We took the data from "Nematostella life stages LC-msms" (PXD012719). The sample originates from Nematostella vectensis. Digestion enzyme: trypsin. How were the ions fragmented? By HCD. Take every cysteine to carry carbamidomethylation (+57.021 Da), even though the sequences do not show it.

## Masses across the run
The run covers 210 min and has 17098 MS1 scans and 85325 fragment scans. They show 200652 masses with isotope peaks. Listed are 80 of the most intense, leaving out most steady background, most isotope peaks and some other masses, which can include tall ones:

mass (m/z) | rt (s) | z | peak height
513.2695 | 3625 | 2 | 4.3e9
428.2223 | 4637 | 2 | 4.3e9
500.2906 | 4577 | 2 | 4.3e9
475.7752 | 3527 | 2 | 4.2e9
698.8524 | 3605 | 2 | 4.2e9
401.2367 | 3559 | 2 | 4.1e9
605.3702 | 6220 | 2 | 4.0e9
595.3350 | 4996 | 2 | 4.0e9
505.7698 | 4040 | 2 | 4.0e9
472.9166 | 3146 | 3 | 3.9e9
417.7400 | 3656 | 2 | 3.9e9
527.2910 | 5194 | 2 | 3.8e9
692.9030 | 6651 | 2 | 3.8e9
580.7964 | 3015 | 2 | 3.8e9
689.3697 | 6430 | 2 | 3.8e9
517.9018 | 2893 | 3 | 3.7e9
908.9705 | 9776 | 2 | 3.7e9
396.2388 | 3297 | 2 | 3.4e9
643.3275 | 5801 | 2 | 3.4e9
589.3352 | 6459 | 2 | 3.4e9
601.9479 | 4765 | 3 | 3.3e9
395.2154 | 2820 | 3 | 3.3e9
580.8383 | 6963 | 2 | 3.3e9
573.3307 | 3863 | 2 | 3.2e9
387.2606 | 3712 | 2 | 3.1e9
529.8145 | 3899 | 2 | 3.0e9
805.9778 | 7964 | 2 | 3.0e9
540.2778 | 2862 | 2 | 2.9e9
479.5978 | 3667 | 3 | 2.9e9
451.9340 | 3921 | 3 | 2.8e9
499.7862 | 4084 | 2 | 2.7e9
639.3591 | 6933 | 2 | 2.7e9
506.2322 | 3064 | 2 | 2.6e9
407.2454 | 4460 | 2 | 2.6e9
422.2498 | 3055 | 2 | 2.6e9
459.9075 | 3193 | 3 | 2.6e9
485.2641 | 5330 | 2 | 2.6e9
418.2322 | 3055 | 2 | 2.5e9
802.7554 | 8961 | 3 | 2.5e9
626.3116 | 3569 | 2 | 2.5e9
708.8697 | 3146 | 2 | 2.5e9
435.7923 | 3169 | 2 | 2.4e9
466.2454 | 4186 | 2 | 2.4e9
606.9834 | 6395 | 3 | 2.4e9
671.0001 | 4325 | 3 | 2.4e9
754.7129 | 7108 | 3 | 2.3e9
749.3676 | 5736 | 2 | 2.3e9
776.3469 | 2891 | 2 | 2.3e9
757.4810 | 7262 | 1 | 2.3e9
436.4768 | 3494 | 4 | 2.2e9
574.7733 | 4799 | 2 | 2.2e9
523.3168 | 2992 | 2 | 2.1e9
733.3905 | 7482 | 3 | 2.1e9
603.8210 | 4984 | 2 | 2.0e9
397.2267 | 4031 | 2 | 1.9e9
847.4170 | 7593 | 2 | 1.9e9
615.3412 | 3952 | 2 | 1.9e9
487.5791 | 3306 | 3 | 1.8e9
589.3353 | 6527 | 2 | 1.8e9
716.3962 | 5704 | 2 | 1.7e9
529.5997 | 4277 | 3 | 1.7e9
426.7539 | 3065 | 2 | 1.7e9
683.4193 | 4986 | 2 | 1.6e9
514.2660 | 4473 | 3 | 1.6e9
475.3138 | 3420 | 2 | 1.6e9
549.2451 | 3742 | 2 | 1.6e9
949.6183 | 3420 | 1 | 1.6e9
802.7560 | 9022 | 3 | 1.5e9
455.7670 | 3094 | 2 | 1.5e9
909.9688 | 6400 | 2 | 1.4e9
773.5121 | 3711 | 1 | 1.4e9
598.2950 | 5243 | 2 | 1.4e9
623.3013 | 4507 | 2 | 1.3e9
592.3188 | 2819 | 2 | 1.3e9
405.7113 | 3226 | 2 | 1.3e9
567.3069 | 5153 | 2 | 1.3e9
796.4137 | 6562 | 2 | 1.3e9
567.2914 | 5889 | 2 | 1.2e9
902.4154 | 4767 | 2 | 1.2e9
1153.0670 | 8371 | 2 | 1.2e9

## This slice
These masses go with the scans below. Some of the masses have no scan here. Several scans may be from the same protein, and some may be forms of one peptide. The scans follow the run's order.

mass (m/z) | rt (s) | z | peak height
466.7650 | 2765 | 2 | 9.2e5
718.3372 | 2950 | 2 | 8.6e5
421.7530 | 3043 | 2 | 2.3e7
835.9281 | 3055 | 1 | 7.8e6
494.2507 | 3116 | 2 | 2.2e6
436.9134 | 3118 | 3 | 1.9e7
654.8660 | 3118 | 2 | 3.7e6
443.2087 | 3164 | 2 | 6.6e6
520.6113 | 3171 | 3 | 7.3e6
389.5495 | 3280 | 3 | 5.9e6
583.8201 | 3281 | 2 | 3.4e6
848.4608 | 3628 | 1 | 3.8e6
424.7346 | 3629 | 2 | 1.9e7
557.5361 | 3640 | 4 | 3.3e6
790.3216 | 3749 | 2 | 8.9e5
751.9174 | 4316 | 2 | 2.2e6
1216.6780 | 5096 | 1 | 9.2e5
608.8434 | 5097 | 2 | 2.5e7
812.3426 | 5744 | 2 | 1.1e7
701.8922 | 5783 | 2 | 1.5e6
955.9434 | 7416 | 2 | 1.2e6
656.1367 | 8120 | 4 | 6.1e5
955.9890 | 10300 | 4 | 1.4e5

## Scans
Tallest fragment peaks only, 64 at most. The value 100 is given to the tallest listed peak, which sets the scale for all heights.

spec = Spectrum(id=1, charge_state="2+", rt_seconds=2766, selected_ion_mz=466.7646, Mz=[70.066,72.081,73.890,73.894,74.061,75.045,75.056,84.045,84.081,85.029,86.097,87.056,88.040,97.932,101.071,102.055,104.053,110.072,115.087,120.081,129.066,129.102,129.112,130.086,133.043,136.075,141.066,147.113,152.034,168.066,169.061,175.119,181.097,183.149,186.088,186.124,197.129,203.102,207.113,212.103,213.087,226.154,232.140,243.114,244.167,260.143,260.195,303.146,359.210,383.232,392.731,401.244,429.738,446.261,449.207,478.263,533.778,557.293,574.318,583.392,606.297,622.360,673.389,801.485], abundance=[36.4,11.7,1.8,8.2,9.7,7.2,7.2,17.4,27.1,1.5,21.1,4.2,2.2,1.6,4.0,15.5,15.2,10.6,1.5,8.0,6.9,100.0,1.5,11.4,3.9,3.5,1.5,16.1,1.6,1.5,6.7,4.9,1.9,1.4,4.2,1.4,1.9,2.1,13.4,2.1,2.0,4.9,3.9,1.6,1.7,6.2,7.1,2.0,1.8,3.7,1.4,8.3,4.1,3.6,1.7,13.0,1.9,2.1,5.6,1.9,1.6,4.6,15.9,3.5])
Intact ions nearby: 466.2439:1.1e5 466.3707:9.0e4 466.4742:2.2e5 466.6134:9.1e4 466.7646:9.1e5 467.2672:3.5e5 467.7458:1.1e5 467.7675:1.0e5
Fragment assignments:
y1-H2O: 129.10
immonium K-NH3: 84.08
immonium L/I: 86.10
immonium E-H2O: 84.05
y1: 147.11
y6: 673.39
immonium E: 102.06
immonium M: 104.05
immonium V: 72.08
y1-NH3: 130.09
y7++: 401.24
y2: 260.20
b2: 260.14
y5: 574.32
immonium Q: 101.07
y4: 446.26
y7: 801.49
y5-NH3: 557.29
b3: 359.21
b2-NH3: 243.11
y7-NH3++: 392.73
What it could be:
1) MKVQGELK	0.99
Source protein: 60S ribosomal protein L18a (NEMVEDRAFT_v1g163400, A7RW50)

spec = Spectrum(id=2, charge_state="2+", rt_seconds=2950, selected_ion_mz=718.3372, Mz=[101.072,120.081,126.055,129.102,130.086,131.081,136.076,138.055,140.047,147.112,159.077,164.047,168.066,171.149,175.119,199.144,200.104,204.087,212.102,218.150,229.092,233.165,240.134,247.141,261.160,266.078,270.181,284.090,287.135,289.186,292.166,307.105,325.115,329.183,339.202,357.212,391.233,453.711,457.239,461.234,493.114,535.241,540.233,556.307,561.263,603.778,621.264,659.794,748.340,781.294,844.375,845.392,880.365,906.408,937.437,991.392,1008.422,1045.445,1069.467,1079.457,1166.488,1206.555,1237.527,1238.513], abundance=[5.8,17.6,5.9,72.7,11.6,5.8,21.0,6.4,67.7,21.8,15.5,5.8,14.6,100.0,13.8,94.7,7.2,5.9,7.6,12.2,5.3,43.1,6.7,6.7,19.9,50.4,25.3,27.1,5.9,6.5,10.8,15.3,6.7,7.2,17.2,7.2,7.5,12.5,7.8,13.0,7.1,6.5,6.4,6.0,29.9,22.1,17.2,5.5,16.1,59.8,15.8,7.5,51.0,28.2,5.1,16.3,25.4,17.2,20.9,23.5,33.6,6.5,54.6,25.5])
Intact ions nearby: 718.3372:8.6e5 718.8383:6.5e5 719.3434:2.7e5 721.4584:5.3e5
Fragment assignments:
a2: 171.15
b2: 199.14
y1-H2O: 129.10
y7: 781.29
y12: 1237.53
y8: 880.37
y11: 1166.49
y9: 1008.42
b3: 270.18
y10: 1079.46
y1: 147.11
y6: 621.26
b4-H2O: 339.20
y9-NH3: 991.39
internal AS: 159.08
y5: 461.23
y2: 218.15
y1-NH3: 130.09
internal AQ: 200.10
b4: 357.21
internal VASA: 329.18
internal CCGD: 493.11
y3: 289.19
y10++: 540.23
b6: 556.31
internal SAQ: 287.14
internal AS-CO: 131.08
immonium Q: 101.07
y13-H2O++: 659.79
What it could be:
1) VVASAQVCCGDAAK	0.99
Source protein: Fibronectin type-III domain-containing protein (NEMVEDRAFT_v1g59990, A7RNY4)

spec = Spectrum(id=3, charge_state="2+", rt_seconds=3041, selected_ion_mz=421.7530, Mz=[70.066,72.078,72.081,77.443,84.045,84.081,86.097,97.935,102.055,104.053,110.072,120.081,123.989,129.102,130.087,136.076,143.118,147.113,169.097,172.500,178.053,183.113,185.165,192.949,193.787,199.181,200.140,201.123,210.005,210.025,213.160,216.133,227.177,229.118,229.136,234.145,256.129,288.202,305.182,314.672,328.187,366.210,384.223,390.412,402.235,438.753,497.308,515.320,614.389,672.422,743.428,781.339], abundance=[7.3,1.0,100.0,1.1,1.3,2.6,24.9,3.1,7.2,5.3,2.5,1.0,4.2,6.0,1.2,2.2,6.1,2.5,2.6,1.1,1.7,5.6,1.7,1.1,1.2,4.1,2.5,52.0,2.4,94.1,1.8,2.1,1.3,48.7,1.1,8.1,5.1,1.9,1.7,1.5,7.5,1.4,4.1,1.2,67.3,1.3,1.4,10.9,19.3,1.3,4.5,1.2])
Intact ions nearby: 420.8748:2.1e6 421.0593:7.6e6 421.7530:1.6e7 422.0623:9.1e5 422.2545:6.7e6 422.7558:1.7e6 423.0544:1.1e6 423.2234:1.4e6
Fragment assignments:
immonium V: 72.08
y4: 402.24
a2: 201.12
b2: 229.12
immonium L/I: 86.10
y6: 614.39
y5: 515.32
y2: 234.15
b3: 328.19
immonium P: 70.07
immonium E: 102.06
y1-H2O: 129.10
internal PAS: 256.13
y7: 743.43
y4-H2O: 384.22
immonium K-NH3: 84.08
internal PA: 169.10
y1: 147.11
y2-H2O: 216.13
internal VI: 213.16
y3: 305.18
internal VI-CO: 185.17
y5-H2O: 497.31
immonium E-H2O: 84.05
y1-NH3: 130.09
What it could be:
1) VEVIPASK	0.99
Source protein: 60S ribosomal protein L18a (NEMVEDRAFT_v1g163400, A7RW50)

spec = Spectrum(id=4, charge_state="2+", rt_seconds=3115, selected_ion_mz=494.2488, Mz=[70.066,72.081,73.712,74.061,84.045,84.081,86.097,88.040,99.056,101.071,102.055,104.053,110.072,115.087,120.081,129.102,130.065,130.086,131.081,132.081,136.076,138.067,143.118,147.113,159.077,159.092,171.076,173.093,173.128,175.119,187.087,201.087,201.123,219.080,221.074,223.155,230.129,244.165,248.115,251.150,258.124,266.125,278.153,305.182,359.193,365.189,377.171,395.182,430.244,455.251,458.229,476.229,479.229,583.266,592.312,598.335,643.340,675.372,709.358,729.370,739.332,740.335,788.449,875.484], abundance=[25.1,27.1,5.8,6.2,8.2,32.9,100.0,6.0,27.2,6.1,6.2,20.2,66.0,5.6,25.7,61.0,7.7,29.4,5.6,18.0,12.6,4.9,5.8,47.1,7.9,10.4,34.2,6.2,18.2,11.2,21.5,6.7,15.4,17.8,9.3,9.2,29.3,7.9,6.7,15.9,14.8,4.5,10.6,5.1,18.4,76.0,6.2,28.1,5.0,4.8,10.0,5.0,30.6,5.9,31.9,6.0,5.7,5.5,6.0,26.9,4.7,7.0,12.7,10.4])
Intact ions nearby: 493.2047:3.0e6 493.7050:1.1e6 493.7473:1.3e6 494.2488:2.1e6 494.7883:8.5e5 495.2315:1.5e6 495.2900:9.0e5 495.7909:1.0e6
Fragment assignments:
immonium L/I: 86.10
y7++: 365.19
immonium H: 110.07
y1-H2O: 129.10
y1: 147.11
immonium K-NH3: 84.08
y6: 592.31
y5: 479.23
y1-NH3: 130.09
a2: 230.13
b3: 395.18
y7: 729.37
immonium M: 104.05
internal HL: 251.15
b2: 258.12
y2: 278.15
immonium W: 159.09
y8++: 458.23
internal HL-CO: 223.16
b3-H2O: 377.17
What it could be:
1) AWHLGSGMK picked at isotope +1	0.99
Source protein: Sodium/calcium exchanger membrane region domain-containing protein (NEMVEDRAFT_v1g214543, A7SMH8)

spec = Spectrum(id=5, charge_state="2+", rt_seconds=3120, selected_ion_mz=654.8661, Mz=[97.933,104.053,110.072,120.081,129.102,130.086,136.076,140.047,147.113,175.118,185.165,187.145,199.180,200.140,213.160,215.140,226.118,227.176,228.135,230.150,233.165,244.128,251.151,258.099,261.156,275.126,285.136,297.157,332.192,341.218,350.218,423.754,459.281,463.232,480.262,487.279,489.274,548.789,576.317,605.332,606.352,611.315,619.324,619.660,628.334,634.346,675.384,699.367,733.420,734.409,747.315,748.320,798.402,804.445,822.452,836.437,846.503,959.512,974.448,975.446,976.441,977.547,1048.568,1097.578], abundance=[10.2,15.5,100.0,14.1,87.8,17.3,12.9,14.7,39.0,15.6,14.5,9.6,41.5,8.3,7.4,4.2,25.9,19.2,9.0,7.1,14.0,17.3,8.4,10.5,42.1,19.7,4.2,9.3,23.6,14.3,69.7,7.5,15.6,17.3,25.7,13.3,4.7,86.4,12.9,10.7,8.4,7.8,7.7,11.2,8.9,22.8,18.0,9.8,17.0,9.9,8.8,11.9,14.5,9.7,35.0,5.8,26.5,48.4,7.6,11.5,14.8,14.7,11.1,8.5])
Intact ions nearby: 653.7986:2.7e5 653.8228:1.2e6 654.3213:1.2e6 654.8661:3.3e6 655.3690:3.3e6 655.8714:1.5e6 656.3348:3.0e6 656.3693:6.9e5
Fragment assignments:
immonium H: 110.07
y1-H2O: 129.10
y9++: 548.79
b3: 350.22
y8: 959.51
y2: 261.16
y1: 147.11
y7: 822.45
b7: 846.50
y8++: 480.26
y3: 332.19
b5: 634.35
internal HH: 275.13
y6: 675.38
y4: 463.23
y2-NH3: 244.13
y1-NH3: 130.09
b6: 733.42
a4: 459.28
immonium M: 104.05
b8: 977.55
a2: 185.17
immonium F: 120.08
b4: 487.28
y5: 576.32
b9: 1048.57
y10++: 605.33
a5: 606.35
internal LH: 251.15
b7++: 423.75
b2: 213.16
b8++: 489.27
internal HF: 285.14
What it could be:
1) VLHHFVLMANK	0.99
Source protein: Sodium/calcium exchanger membrane region domain-containing protein (NEMVEDRAFT_v1g214543, A7SMH8)

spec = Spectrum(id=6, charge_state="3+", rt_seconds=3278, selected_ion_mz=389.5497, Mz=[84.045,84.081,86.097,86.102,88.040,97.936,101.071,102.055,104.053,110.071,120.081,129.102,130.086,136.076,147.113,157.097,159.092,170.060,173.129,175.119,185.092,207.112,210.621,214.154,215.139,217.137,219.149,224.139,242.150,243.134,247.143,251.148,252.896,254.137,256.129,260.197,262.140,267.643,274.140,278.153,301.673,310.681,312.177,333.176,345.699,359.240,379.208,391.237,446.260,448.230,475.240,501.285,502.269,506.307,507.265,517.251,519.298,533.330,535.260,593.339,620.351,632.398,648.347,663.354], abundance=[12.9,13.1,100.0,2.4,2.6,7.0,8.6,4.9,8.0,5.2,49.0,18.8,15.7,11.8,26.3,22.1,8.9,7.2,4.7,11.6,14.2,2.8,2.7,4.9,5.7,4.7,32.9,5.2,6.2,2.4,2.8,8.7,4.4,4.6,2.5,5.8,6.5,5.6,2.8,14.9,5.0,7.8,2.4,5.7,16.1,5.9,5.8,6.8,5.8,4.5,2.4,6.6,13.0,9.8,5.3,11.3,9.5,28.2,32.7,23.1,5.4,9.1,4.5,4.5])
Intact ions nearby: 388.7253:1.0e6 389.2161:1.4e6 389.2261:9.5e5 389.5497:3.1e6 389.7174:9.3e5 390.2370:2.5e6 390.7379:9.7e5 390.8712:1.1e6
Fragment assignments:
immonium L/I: 86.10
b5: 535.26
y1: 147.11
y1-H2O: 129.10
y1-NH3: 130.09
y2: 278.15
immonium K-NH3: 84.08
y4-NH3: 502.27
immonium Q-NH3: 84.05
immonium Y: 136.08
b5-H2O: 517.25
y4: 519.30
immonium Q: 101.07
immonium M: 104.05
y3: 391.24
y4-H2O: 501.29
a6: 620.35
a5: 507.27
b6: 648.35
b4: 448.23
What it could be:
1) ARGYSIQIMK	0.99
Source protein: 60S ribosomal protein L18a (NEMVEDRAFT_v1g163400, A7RW50)

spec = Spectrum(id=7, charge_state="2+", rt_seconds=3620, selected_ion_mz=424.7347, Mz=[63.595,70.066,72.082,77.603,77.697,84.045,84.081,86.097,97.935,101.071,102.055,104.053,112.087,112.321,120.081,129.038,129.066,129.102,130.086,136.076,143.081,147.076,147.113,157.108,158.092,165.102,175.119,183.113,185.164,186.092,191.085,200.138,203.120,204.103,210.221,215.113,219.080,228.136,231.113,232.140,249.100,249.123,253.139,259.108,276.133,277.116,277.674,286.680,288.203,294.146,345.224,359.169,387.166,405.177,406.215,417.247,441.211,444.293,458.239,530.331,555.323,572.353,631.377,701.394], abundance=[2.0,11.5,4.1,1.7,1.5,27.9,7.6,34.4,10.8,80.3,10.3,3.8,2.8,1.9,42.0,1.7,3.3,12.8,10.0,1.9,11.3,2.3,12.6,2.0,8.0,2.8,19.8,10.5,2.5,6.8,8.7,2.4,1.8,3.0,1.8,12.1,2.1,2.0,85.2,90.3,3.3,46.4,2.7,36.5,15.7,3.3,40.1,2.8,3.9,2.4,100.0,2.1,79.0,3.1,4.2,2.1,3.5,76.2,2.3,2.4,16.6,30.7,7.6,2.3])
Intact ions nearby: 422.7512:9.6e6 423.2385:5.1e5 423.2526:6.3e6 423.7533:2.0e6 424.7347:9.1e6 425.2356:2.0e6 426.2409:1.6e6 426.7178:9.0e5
Fragment assignments:
y3: 345.22
y2: 232.14
immonium Q: 101.07
b3-H2O: 387.17
y4: 444.29
a2: 249.12
immonium F: 120.08
b2-H2O: 259.11
immonium L/I: 86.10
y5: 572.35
immonium E-H2O: 84.05
y1: 175.12
y5-NH3: 555.32
internal FQ: 276.13
y2-NH3: 215.11
a1: 102.06
y1-NH3: 158.09
immonium V: 72.08
b2: 277.12
b3: 405.18
immonium R-NH3: 112.09
y5++: 286.68
internal QV-CO: 200.14
y1-H2O: 157.11
internal QV: 228.14
What it could be:
1) EFQVIGR	0.99
Source protein: 60S ribosomal protein L18a (NEMVEDRAFT_v1g163400, A7RW50)

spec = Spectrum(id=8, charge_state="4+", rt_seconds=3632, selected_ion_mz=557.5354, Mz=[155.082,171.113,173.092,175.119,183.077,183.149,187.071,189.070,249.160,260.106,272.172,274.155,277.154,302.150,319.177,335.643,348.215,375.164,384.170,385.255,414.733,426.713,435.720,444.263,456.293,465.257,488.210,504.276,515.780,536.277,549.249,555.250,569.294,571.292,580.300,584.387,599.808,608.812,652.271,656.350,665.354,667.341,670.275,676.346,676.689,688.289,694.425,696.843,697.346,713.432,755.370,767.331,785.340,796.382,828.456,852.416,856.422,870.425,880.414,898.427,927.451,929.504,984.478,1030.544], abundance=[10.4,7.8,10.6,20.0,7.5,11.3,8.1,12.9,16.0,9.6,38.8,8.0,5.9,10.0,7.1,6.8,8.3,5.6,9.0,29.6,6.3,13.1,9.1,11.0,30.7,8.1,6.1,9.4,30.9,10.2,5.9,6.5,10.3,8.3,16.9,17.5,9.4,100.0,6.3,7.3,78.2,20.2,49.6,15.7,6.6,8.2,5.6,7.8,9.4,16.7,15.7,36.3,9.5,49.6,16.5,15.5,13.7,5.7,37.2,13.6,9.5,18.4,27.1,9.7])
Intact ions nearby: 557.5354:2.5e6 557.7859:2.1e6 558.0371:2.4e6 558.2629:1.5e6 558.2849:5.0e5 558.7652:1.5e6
Fragment assignments:
y11++: 608.81
y12++: 665.35
b6-H2O: 670.28
b8-H2O: 880.41
b7-H2O: 767.33
y9++: 515.78
y4: 456.29
y3: 385.26
y1: 175.12
y8: 929.50
y5: 584.39
y10++: 580.30
y6: 713.43
y7: 828.46
y18+++: 676.35
b8: 898.43
a2: 173.09
y9: 1030.54
b7: 785.34
y11-H2O++: 599.81
b7-H2O++: 384.17
y6-H2O++: 348.22
y10-H2O++: 571.29
b6: 688.29
internal GE: 187.07
y8++: 465.26
internal LG: 171.11
b2-H2O: 183.08
y12-H2O++: 656.35
b6-H2O++: 335.64
b5-H2O: 555.25
y7++: 414.73
internal SERD: 488.21
a8: 870.43
What it could be:
1) EASERDPILGETTDEKAPLR	0.99
Source protein: Sodium/calcium exchanger membrane region domain-containing protein (NEMVEDRAFT_v1g214543, A7SMH8)

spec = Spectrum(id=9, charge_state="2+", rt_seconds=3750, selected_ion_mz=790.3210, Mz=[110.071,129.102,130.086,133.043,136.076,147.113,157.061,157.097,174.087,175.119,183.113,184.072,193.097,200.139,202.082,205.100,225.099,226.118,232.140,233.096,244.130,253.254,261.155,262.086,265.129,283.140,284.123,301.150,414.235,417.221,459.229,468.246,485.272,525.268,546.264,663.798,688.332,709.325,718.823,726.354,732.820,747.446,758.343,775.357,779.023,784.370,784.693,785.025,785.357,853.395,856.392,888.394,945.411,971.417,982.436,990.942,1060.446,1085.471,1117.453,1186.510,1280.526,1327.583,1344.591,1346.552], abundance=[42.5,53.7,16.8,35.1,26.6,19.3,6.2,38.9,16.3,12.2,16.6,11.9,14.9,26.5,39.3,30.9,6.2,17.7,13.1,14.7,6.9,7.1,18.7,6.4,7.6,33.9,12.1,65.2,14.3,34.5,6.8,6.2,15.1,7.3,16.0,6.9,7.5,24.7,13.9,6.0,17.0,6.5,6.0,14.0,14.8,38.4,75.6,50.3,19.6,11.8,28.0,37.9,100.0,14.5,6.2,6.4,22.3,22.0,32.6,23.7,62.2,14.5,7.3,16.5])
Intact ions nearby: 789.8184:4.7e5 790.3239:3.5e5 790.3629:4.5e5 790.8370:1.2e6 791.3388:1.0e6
Fragment assignments:
immonium C(cam): 133.04
y4: 417.22
a2: 205.10
y7: 856.39
immonium Y: 136.08
y6: 709.33
y10: 1186.51
y9: 1085.47
y11: 1346.55
y5: 546.26
b2: 233.10
y8: 971.42
y2: 232.14
y1: 175.12
What it could be:
1) TMCTNDFYEGQGR picked at isotope +1	0.99
Source protein: Nucleoside phosphorylase domain-containing protein (NEMVEDRAFT_v1g241497, A7RY71)

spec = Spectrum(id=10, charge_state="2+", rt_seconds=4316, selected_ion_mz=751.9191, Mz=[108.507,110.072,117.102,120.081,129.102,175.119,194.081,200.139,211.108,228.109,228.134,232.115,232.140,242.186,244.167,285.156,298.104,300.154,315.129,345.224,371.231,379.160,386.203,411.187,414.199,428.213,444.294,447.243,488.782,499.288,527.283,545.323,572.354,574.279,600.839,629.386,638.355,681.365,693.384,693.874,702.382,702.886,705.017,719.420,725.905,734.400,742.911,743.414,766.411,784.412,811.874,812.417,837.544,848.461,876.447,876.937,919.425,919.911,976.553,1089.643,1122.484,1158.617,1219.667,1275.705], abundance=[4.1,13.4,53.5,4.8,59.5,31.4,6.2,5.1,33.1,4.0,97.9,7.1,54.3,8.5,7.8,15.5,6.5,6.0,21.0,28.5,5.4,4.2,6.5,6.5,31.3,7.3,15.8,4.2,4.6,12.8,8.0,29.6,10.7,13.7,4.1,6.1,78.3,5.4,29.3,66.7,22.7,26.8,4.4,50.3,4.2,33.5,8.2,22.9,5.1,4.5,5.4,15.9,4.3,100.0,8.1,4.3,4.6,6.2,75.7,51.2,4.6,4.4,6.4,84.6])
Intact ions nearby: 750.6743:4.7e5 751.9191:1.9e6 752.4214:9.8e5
Relative to scan 7, this peptide measures about 654.37 Da heavier. The peaks in common include that scan's y1, y2, y3, y4 and y5.
Fragment assignments:
y7: 848.46
b2: 228.13
y11: 1275.71
y11++: 638.36
y8: 976.55
y12-NH3++: 693.87
y2: 232.14
y9: 1089.64
y6: 719.42
b2-NH3: 211.11
y1: 175.12
b4: 414.20
y9++: 545.32
y12-H2O++: 693.38
y3: 345.22
y12++ iso1: 702.89
p-NH3++: 743.41
y12++: 702.38
internal QGE: 315.13
y4: 444.29
b3: 285.16
a5: 499.29
y5: 572.35
internal LK: 242.19
p-H2O++: 742.91
b5: 527.28
internal QGEL: 428.21
a4: 386.20
internal GEL: 300.15
internal ELK: 371.23
b7-H2O: 766.41
a2: 200.14
immonium F: 120.08
y8++: 488.78
b7: 784.41
b10: 1158.62
y10-H2O++: 600.84
What it could be:
1) VQGELKEFQVIGR	0.99
Source protein: 60S ribosomal protein L18a (NEMVEDRAFT_v1g163400, A7RW50)

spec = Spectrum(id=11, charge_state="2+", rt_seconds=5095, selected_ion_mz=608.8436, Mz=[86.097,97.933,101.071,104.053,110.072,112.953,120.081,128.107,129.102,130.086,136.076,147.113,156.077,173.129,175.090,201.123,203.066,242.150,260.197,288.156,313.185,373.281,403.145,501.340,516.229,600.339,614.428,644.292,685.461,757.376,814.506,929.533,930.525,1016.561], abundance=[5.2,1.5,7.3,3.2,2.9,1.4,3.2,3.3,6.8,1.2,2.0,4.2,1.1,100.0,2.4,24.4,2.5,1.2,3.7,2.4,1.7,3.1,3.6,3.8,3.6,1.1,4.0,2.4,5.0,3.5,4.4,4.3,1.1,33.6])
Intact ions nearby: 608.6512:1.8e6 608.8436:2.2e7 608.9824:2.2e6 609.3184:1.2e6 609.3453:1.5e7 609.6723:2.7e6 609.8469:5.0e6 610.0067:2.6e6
Fragment assignments:
a2: 173.13
y10: 1016.56
b2: 201.12
y1-H2O: 129.10
immonium L/I: 86.10
y9: 929.53
y1: 147.11
y2: 260.20
b8: 757.38
y3: 373.28
internal DS: 203.07
b3: 288.16
y1-NH3: 130.09
What it could be:
1) SLSVADSPSLLK	0.90
Source protein: Chorismate-utilising enzyme C-terminal domain-containing protein (NEMVEDRAFT_v1g66316, A7T3F5)

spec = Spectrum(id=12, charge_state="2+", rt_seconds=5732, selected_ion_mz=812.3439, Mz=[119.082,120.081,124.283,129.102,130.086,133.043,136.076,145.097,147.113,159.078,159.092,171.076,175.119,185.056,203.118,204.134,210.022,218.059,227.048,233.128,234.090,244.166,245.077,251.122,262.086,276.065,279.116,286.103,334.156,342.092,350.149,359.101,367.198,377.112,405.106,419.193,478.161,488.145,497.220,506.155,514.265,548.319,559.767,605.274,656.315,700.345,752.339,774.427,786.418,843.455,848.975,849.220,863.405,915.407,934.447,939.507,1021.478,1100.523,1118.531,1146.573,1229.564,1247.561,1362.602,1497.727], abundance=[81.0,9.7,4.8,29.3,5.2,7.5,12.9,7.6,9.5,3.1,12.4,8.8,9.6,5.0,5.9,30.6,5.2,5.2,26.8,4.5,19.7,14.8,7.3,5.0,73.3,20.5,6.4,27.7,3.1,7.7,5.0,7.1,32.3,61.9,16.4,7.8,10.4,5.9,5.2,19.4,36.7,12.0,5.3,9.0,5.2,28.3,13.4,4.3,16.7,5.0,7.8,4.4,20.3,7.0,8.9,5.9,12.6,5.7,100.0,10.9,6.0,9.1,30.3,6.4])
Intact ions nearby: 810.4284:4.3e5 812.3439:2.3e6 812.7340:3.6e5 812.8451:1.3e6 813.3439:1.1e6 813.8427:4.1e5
Fragment assignments:
y9: 1118.53
b2: 262.09
b3: 377.11
y4: 514.27
y3: 367.20
y2: 204.13
y11: 1362.60
y1-H2O: 129.10
y5: 700.35
internal CD: 276.07
y6: 863.41
a2: 234.09
b4: 506.16
internal CDE: 405.11
internal PSAYWF: 752.34
immonium Y: 136.08
y8: 1021.48
immonium W: 159.09
a4: 478.16
immonium F: 120.08
y1: 147.11
internal PSAYW: 605.27
y7: 934.45
internal PSAY: 419.19
immonium C(cam): 133.04
internal DE: 245.08
b3-H2O: 359.10
y10-H2O: 1229.56
b4-H2O: 488.15
y9-H2O: 1100.52
y9++: 559.77
y1-NH3: 130.09
internal YWF: 497.22
internal YW: 350.15
internal SA: 159.08
internal WF: 334.16
What it could be:
1) TCDEPSAYWFYGK	0.75

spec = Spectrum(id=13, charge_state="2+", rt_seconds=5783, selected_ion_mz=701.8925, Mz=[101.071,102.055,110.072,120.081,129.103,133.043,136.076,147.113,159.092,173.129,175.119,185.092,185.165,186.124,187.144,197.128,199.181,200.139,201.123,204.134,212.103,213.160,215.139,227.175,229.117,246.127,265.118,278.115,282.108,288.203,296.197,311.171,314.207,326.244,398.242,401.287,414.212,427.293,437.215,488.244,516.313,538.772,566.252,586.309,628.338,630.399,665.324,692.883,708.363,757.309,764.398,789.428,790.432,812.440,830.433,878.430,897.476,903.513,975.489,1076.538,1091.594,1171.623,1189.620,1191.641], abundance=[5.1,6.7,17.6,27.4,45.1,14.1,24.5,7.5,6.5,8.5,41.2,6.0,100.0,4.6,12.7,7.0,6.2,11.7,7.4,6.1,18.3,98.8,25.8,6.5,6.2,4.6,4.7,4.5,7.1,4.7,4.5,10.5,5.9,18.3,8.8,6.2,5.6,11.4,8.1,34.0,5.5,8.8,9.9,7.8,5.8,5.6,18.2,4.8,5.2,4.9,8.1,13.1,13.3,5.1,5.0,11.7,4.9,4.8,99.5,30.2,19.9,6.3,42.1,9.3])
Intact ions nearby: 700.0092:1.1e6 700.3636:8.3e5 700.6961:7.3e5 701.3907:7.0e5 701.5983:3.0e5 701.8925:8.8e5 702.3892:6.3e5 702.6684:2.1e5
Fragment assignments:
a2: 185.17
y8: 975.49
b2: 213.16
y10: 1189.62
y1: 175.12
y8++: 488.24
y9: 1076.54
immonium F: 120.08
internal LT: 215.14
b3: 326.24
internal PN: 212.10
y5: 665.32
internal LT-CO: 187.14
y7: 878.43
b4: 427.29
internal PNV: 311.17
y4: 566.25
y9++: 538.77
y6: 764.40
y3: 437.22
y10-H2O++: 586.31
internal VE-CO: 201.12
internal LT-H2O: 197.13
immonium E: 102.06
internal IL: 227.18
internal VE: 229.12
internal IL-CO: 199.18
p-NH3++: 692.88
What it could be:
1) VILTPNVVEFDR picked at isotope +1	0.99
Source protein: ATP-dependent (S)-NAD(P)H-hydrate dehydratase (v1g162096, A7RRZ8)

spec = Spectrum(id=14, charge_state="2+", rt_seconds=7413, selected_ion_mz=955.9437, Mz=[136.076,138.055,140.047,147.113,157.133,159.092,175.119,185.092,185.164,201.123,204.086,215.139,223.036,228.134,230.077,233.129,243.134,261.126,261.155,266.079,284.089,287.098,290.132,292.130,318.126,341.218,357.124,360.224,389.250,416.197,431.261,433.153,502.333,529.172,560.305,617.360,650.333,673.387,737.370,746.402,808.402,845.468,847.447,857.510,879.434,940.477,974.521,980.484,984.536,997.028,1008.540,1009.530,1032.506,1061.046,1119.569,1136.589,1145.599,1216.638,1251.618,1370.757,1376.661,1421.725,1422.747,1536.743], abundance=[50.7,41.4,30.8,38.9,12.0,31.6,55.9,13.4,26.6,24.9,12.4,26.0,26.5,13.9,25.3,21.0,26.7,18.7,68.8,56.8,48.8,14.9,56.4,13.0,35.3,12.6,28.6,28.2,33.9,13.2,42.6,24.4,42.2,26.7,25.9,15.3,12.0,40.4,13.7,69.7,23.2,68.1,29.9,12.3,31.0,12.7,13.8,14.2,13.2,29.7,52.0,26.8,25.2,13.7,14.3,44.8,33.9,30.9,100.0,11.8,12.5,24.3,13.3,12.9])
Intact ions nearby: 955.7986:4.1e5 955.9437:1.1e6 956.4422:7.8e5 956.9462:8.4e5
Fragment assignments:
y10: 1251.62
y6: 746.40
y7: 845.47
y1: 175.12
y8: 1008.54
immonium Y: 136.08
y9: 1136.59
y4: 502.33
y3: 389.25
b3-H2O: 357.12
b5-H2O: 529.17
y12: 1421.73
y5: 617.36
internal NDG: 287.10
y9-NH3: 1119.57
y13: 1536.74
What it could be:
1) EMNDGLDQYVEDLTIR	0.99
Source protein: Sodium/calcium exchanger membrane region domain-containing protein (NEMVEDRAFT_v1g214543, A7SMH8)
Looks chimeric with: MWDTCACQAILEAVGGK (2+), giving y1 147.11, y3 261.16, b2 318.13, y4 360.22, y5 431.26, b3 433.15, y6 560.31, y7 673.39, y9 857.51, y11 1145.60, y12 1216.64, y13 1376.66

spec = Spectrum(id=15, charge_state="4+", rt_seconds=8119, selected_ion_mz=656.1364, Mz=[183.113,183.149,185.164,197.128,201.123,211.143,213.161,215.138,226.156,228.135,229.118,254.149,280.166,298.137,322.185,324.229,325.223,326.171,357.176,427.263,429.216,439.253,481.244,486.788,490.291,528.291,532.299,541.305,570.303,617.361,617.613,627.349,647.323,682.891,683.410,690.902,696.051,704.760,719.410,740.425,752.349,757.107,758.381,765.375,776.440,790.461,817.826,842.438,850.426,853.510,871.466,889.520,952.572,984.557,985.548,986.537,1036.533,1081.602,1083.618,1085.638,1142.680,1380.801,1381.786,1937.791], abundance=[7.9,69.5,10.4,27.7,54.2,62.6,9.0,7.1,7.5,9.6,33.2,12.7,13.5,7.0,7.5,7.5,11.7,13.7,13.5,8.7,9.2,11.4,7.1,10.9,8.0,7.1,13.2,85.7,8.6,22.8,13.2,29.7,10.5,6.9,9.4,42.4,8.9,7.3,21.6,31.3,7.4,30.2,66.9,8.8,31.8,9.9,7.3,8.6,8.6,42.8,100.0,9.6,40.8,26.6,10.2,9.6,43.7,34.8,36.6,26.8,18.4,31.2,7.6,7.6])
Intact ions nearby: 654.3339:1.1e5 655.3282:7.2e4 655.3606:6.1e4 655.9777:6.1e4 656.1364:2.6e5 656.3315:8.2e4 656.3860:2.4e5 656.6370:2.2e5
Fragment assignments:
y7: 853.51
y12++: 690.90
y8: 952.57
y9: 1083.62
y6: 740.43
y12: 1380.80
y21+++: 757.11
y5: 627.35
y20+++: 719.41
b3: 254.15
y18++: 986.54
internal GIG: 228.14
internal PSLM: 429.22
y7++: 427.26
y4: 490.29
a3: 226.16
What it could be:
1) VGPVLAINHGIGIPSLMVILHETLK	0.90
Source protein: Nucleoside phosphorylase domain-containing protein (NEMVEDRAFT_v1g241497, A7RY71)
Looks chimeric with: DLPLLTSTFFR (2+), giving b2 229.12, y2 322.19, b3 326.17, b4 439.25, y4 570.30, y6 758.38, y7 871.47, y9 1081.60

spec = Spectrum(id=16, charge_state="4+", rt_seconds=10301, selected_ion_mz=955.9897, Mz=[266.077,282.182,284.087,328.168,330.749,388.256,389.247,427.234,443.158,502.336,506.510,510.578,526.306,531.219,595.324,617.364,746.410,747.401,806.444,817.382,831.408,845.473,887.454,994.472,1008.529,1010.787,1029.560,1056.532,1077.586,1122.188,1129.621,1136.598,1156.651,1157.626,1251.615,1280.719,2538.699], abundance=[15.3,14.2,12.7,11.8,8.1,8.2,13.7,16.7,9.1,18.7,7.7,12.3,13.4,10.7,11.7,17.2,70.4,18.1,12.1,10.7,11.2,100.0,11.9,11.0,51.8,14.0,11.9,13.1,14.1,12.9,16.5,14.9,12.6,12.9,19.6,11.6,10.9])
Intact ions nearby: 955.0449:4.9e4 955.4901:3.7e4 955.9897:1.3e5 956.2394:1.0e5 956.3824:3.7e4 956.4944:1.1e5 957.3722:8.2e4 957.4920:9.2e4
Fragment assignments:
y7: 845.47
y6: 746.41
y8: 1008.53
y10: 1251.62
y4: 502.34
y5: 617.36
y9: 1136.60
b3-H2O: 282.18
y3: 389.25
internal PVMVV: 526.31
internal PVM: 328.17
y14-NH3++: 817.38
What it could be:
1) ISVPVMVVWGTADLALEKEMNDGLDQYVEDLTIR picked at isotope +1	0.55
Source protein: Sodium/calcium exchanger membrane region domain-containing protein (NEMVEDRAFT_v1g214543, A7SMH8), if the peptide is right

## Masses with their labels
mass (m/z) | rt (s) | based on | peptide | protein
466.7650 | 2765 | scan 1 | MKVQGELK | 60S ribosomal protein L18a (A7RW50)
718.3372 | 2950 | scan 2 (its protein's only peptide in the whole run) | VVASAQVCCGDAAK | Fibronectin type-III domain-containing protein (A7RNY4) (rests on one peptide)
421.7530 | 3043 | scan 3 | VEVIPASK | 60S ribosomal protein L18a (A7RW50)
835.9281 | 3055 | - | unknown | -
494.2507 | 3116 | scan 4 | AWHLGSGMK picked at isotope +1 | Sodium/calcium exchanger membrane region domain-containing protein (A7SMH8)
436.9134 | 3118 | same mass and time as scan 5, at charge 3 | VLHHFVLMANK | Sodium/calcium exchanger membrane region domain-containing protein (A7SMH8)
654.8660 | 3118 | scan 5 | VLHHFVLMANK | Sodium/calcium exchanger membrane region domain-containing protein (A7SMH8)
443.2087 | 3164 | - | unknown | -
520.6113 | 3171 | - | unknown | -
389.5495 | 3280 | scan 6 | ARGYSIQIMK | 60S ribosomal protein L18a (A7RW50)
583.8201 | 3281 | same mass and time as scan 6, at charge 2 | ARGYSIQIMK | 60S ribosomal protein L18a (A7RW50)
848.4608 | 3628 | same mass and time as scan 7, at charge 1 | EFQVIGR | 60S ribosomal protein L18a (A7RW50)
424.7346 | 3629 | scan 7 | EFQVIGR | 60S ribosomal protein L18a (A7RW50)
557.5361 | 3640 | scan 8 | EASERDPILGETTDEKAPLR | Sodium/calcium exchanger membrane region domain-containing protein (A7SMH8)
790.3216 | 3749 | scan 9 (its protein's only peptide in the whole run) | TMCTNDFYEGQGR picked at isotope +1 | Nucleoside phosphorylase domain-containing protein (A7RY71) (rests on one peptide)
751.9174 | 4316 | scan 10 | VQGELKEFQVIGR | 60S ribosomal protein L18a (A7RW50)
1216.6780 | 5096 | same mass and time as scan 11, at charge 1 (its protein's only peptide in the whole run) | SLSVADSPSLLK | Chorismate-utilising enzyme C-terminal domain-containing protein (A7T3F5) (rests on one peptide)
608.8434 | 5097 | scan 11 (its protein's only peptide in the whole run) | SLSVADSPSLLK | Chorismate-utilising enzyme C-terminal domain-containing protein (A7T3F5) (rests on one peptide)
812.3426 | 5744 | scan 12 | TCDEPSAYWFYGK (uncertain) | -
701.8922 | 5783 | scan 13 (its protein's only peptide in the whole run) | VILTPNVVEFDR picked at isotope +1 | v1g162096 (rests on one peptide)
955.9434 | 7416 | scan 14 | EMNDGLDQYVEDLTIR | Sodium/calcium exchanger membrane region domain-containing protein (A7SMH8)
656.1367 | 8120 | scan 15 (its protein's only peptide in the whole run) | VGPVLAINHGIGIPSLMVILHETLK | Nucleoside phosphorylase domain-containing protein (A7RY71) (rests on one peptide)
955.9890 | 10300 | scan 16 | ISVPVMVVWGTADLALEKEMNDGLDQYVEDLTIR picked at isotope +1 (uncertain) | Sodium/calcium exchanger membrane region domain-containing protein (A7SMH8), if the peptide is right

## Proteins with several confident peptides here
- Scans 1, 3, 6, 7 and 10: 5 peptides of 60S ribosomal protein L18a (NEMVEDRAFT_v1g163400, A7RW50). These scans cover residues 1-15 and 119-136 of its 176 residues.
- Scans 4, 5, 8 and 14: 4 peptides of Sodium/calcium exchanger membrane region domain-containing protein (NEMVEDRAFT_v1g214543, A7SMH8). These scans cover residues 274-284, 315-323, 326-345 and 868-883 of its 997 residues. Scan 16 may belong here too.
- Scans 9 and 15: 2 peptides of Nucleoside phosphorylase domain-containing protein (NEMVEDRAFT_v1g241497, A7RY71). These scans cover residues 86-110 and 190-202 of its 308 residues.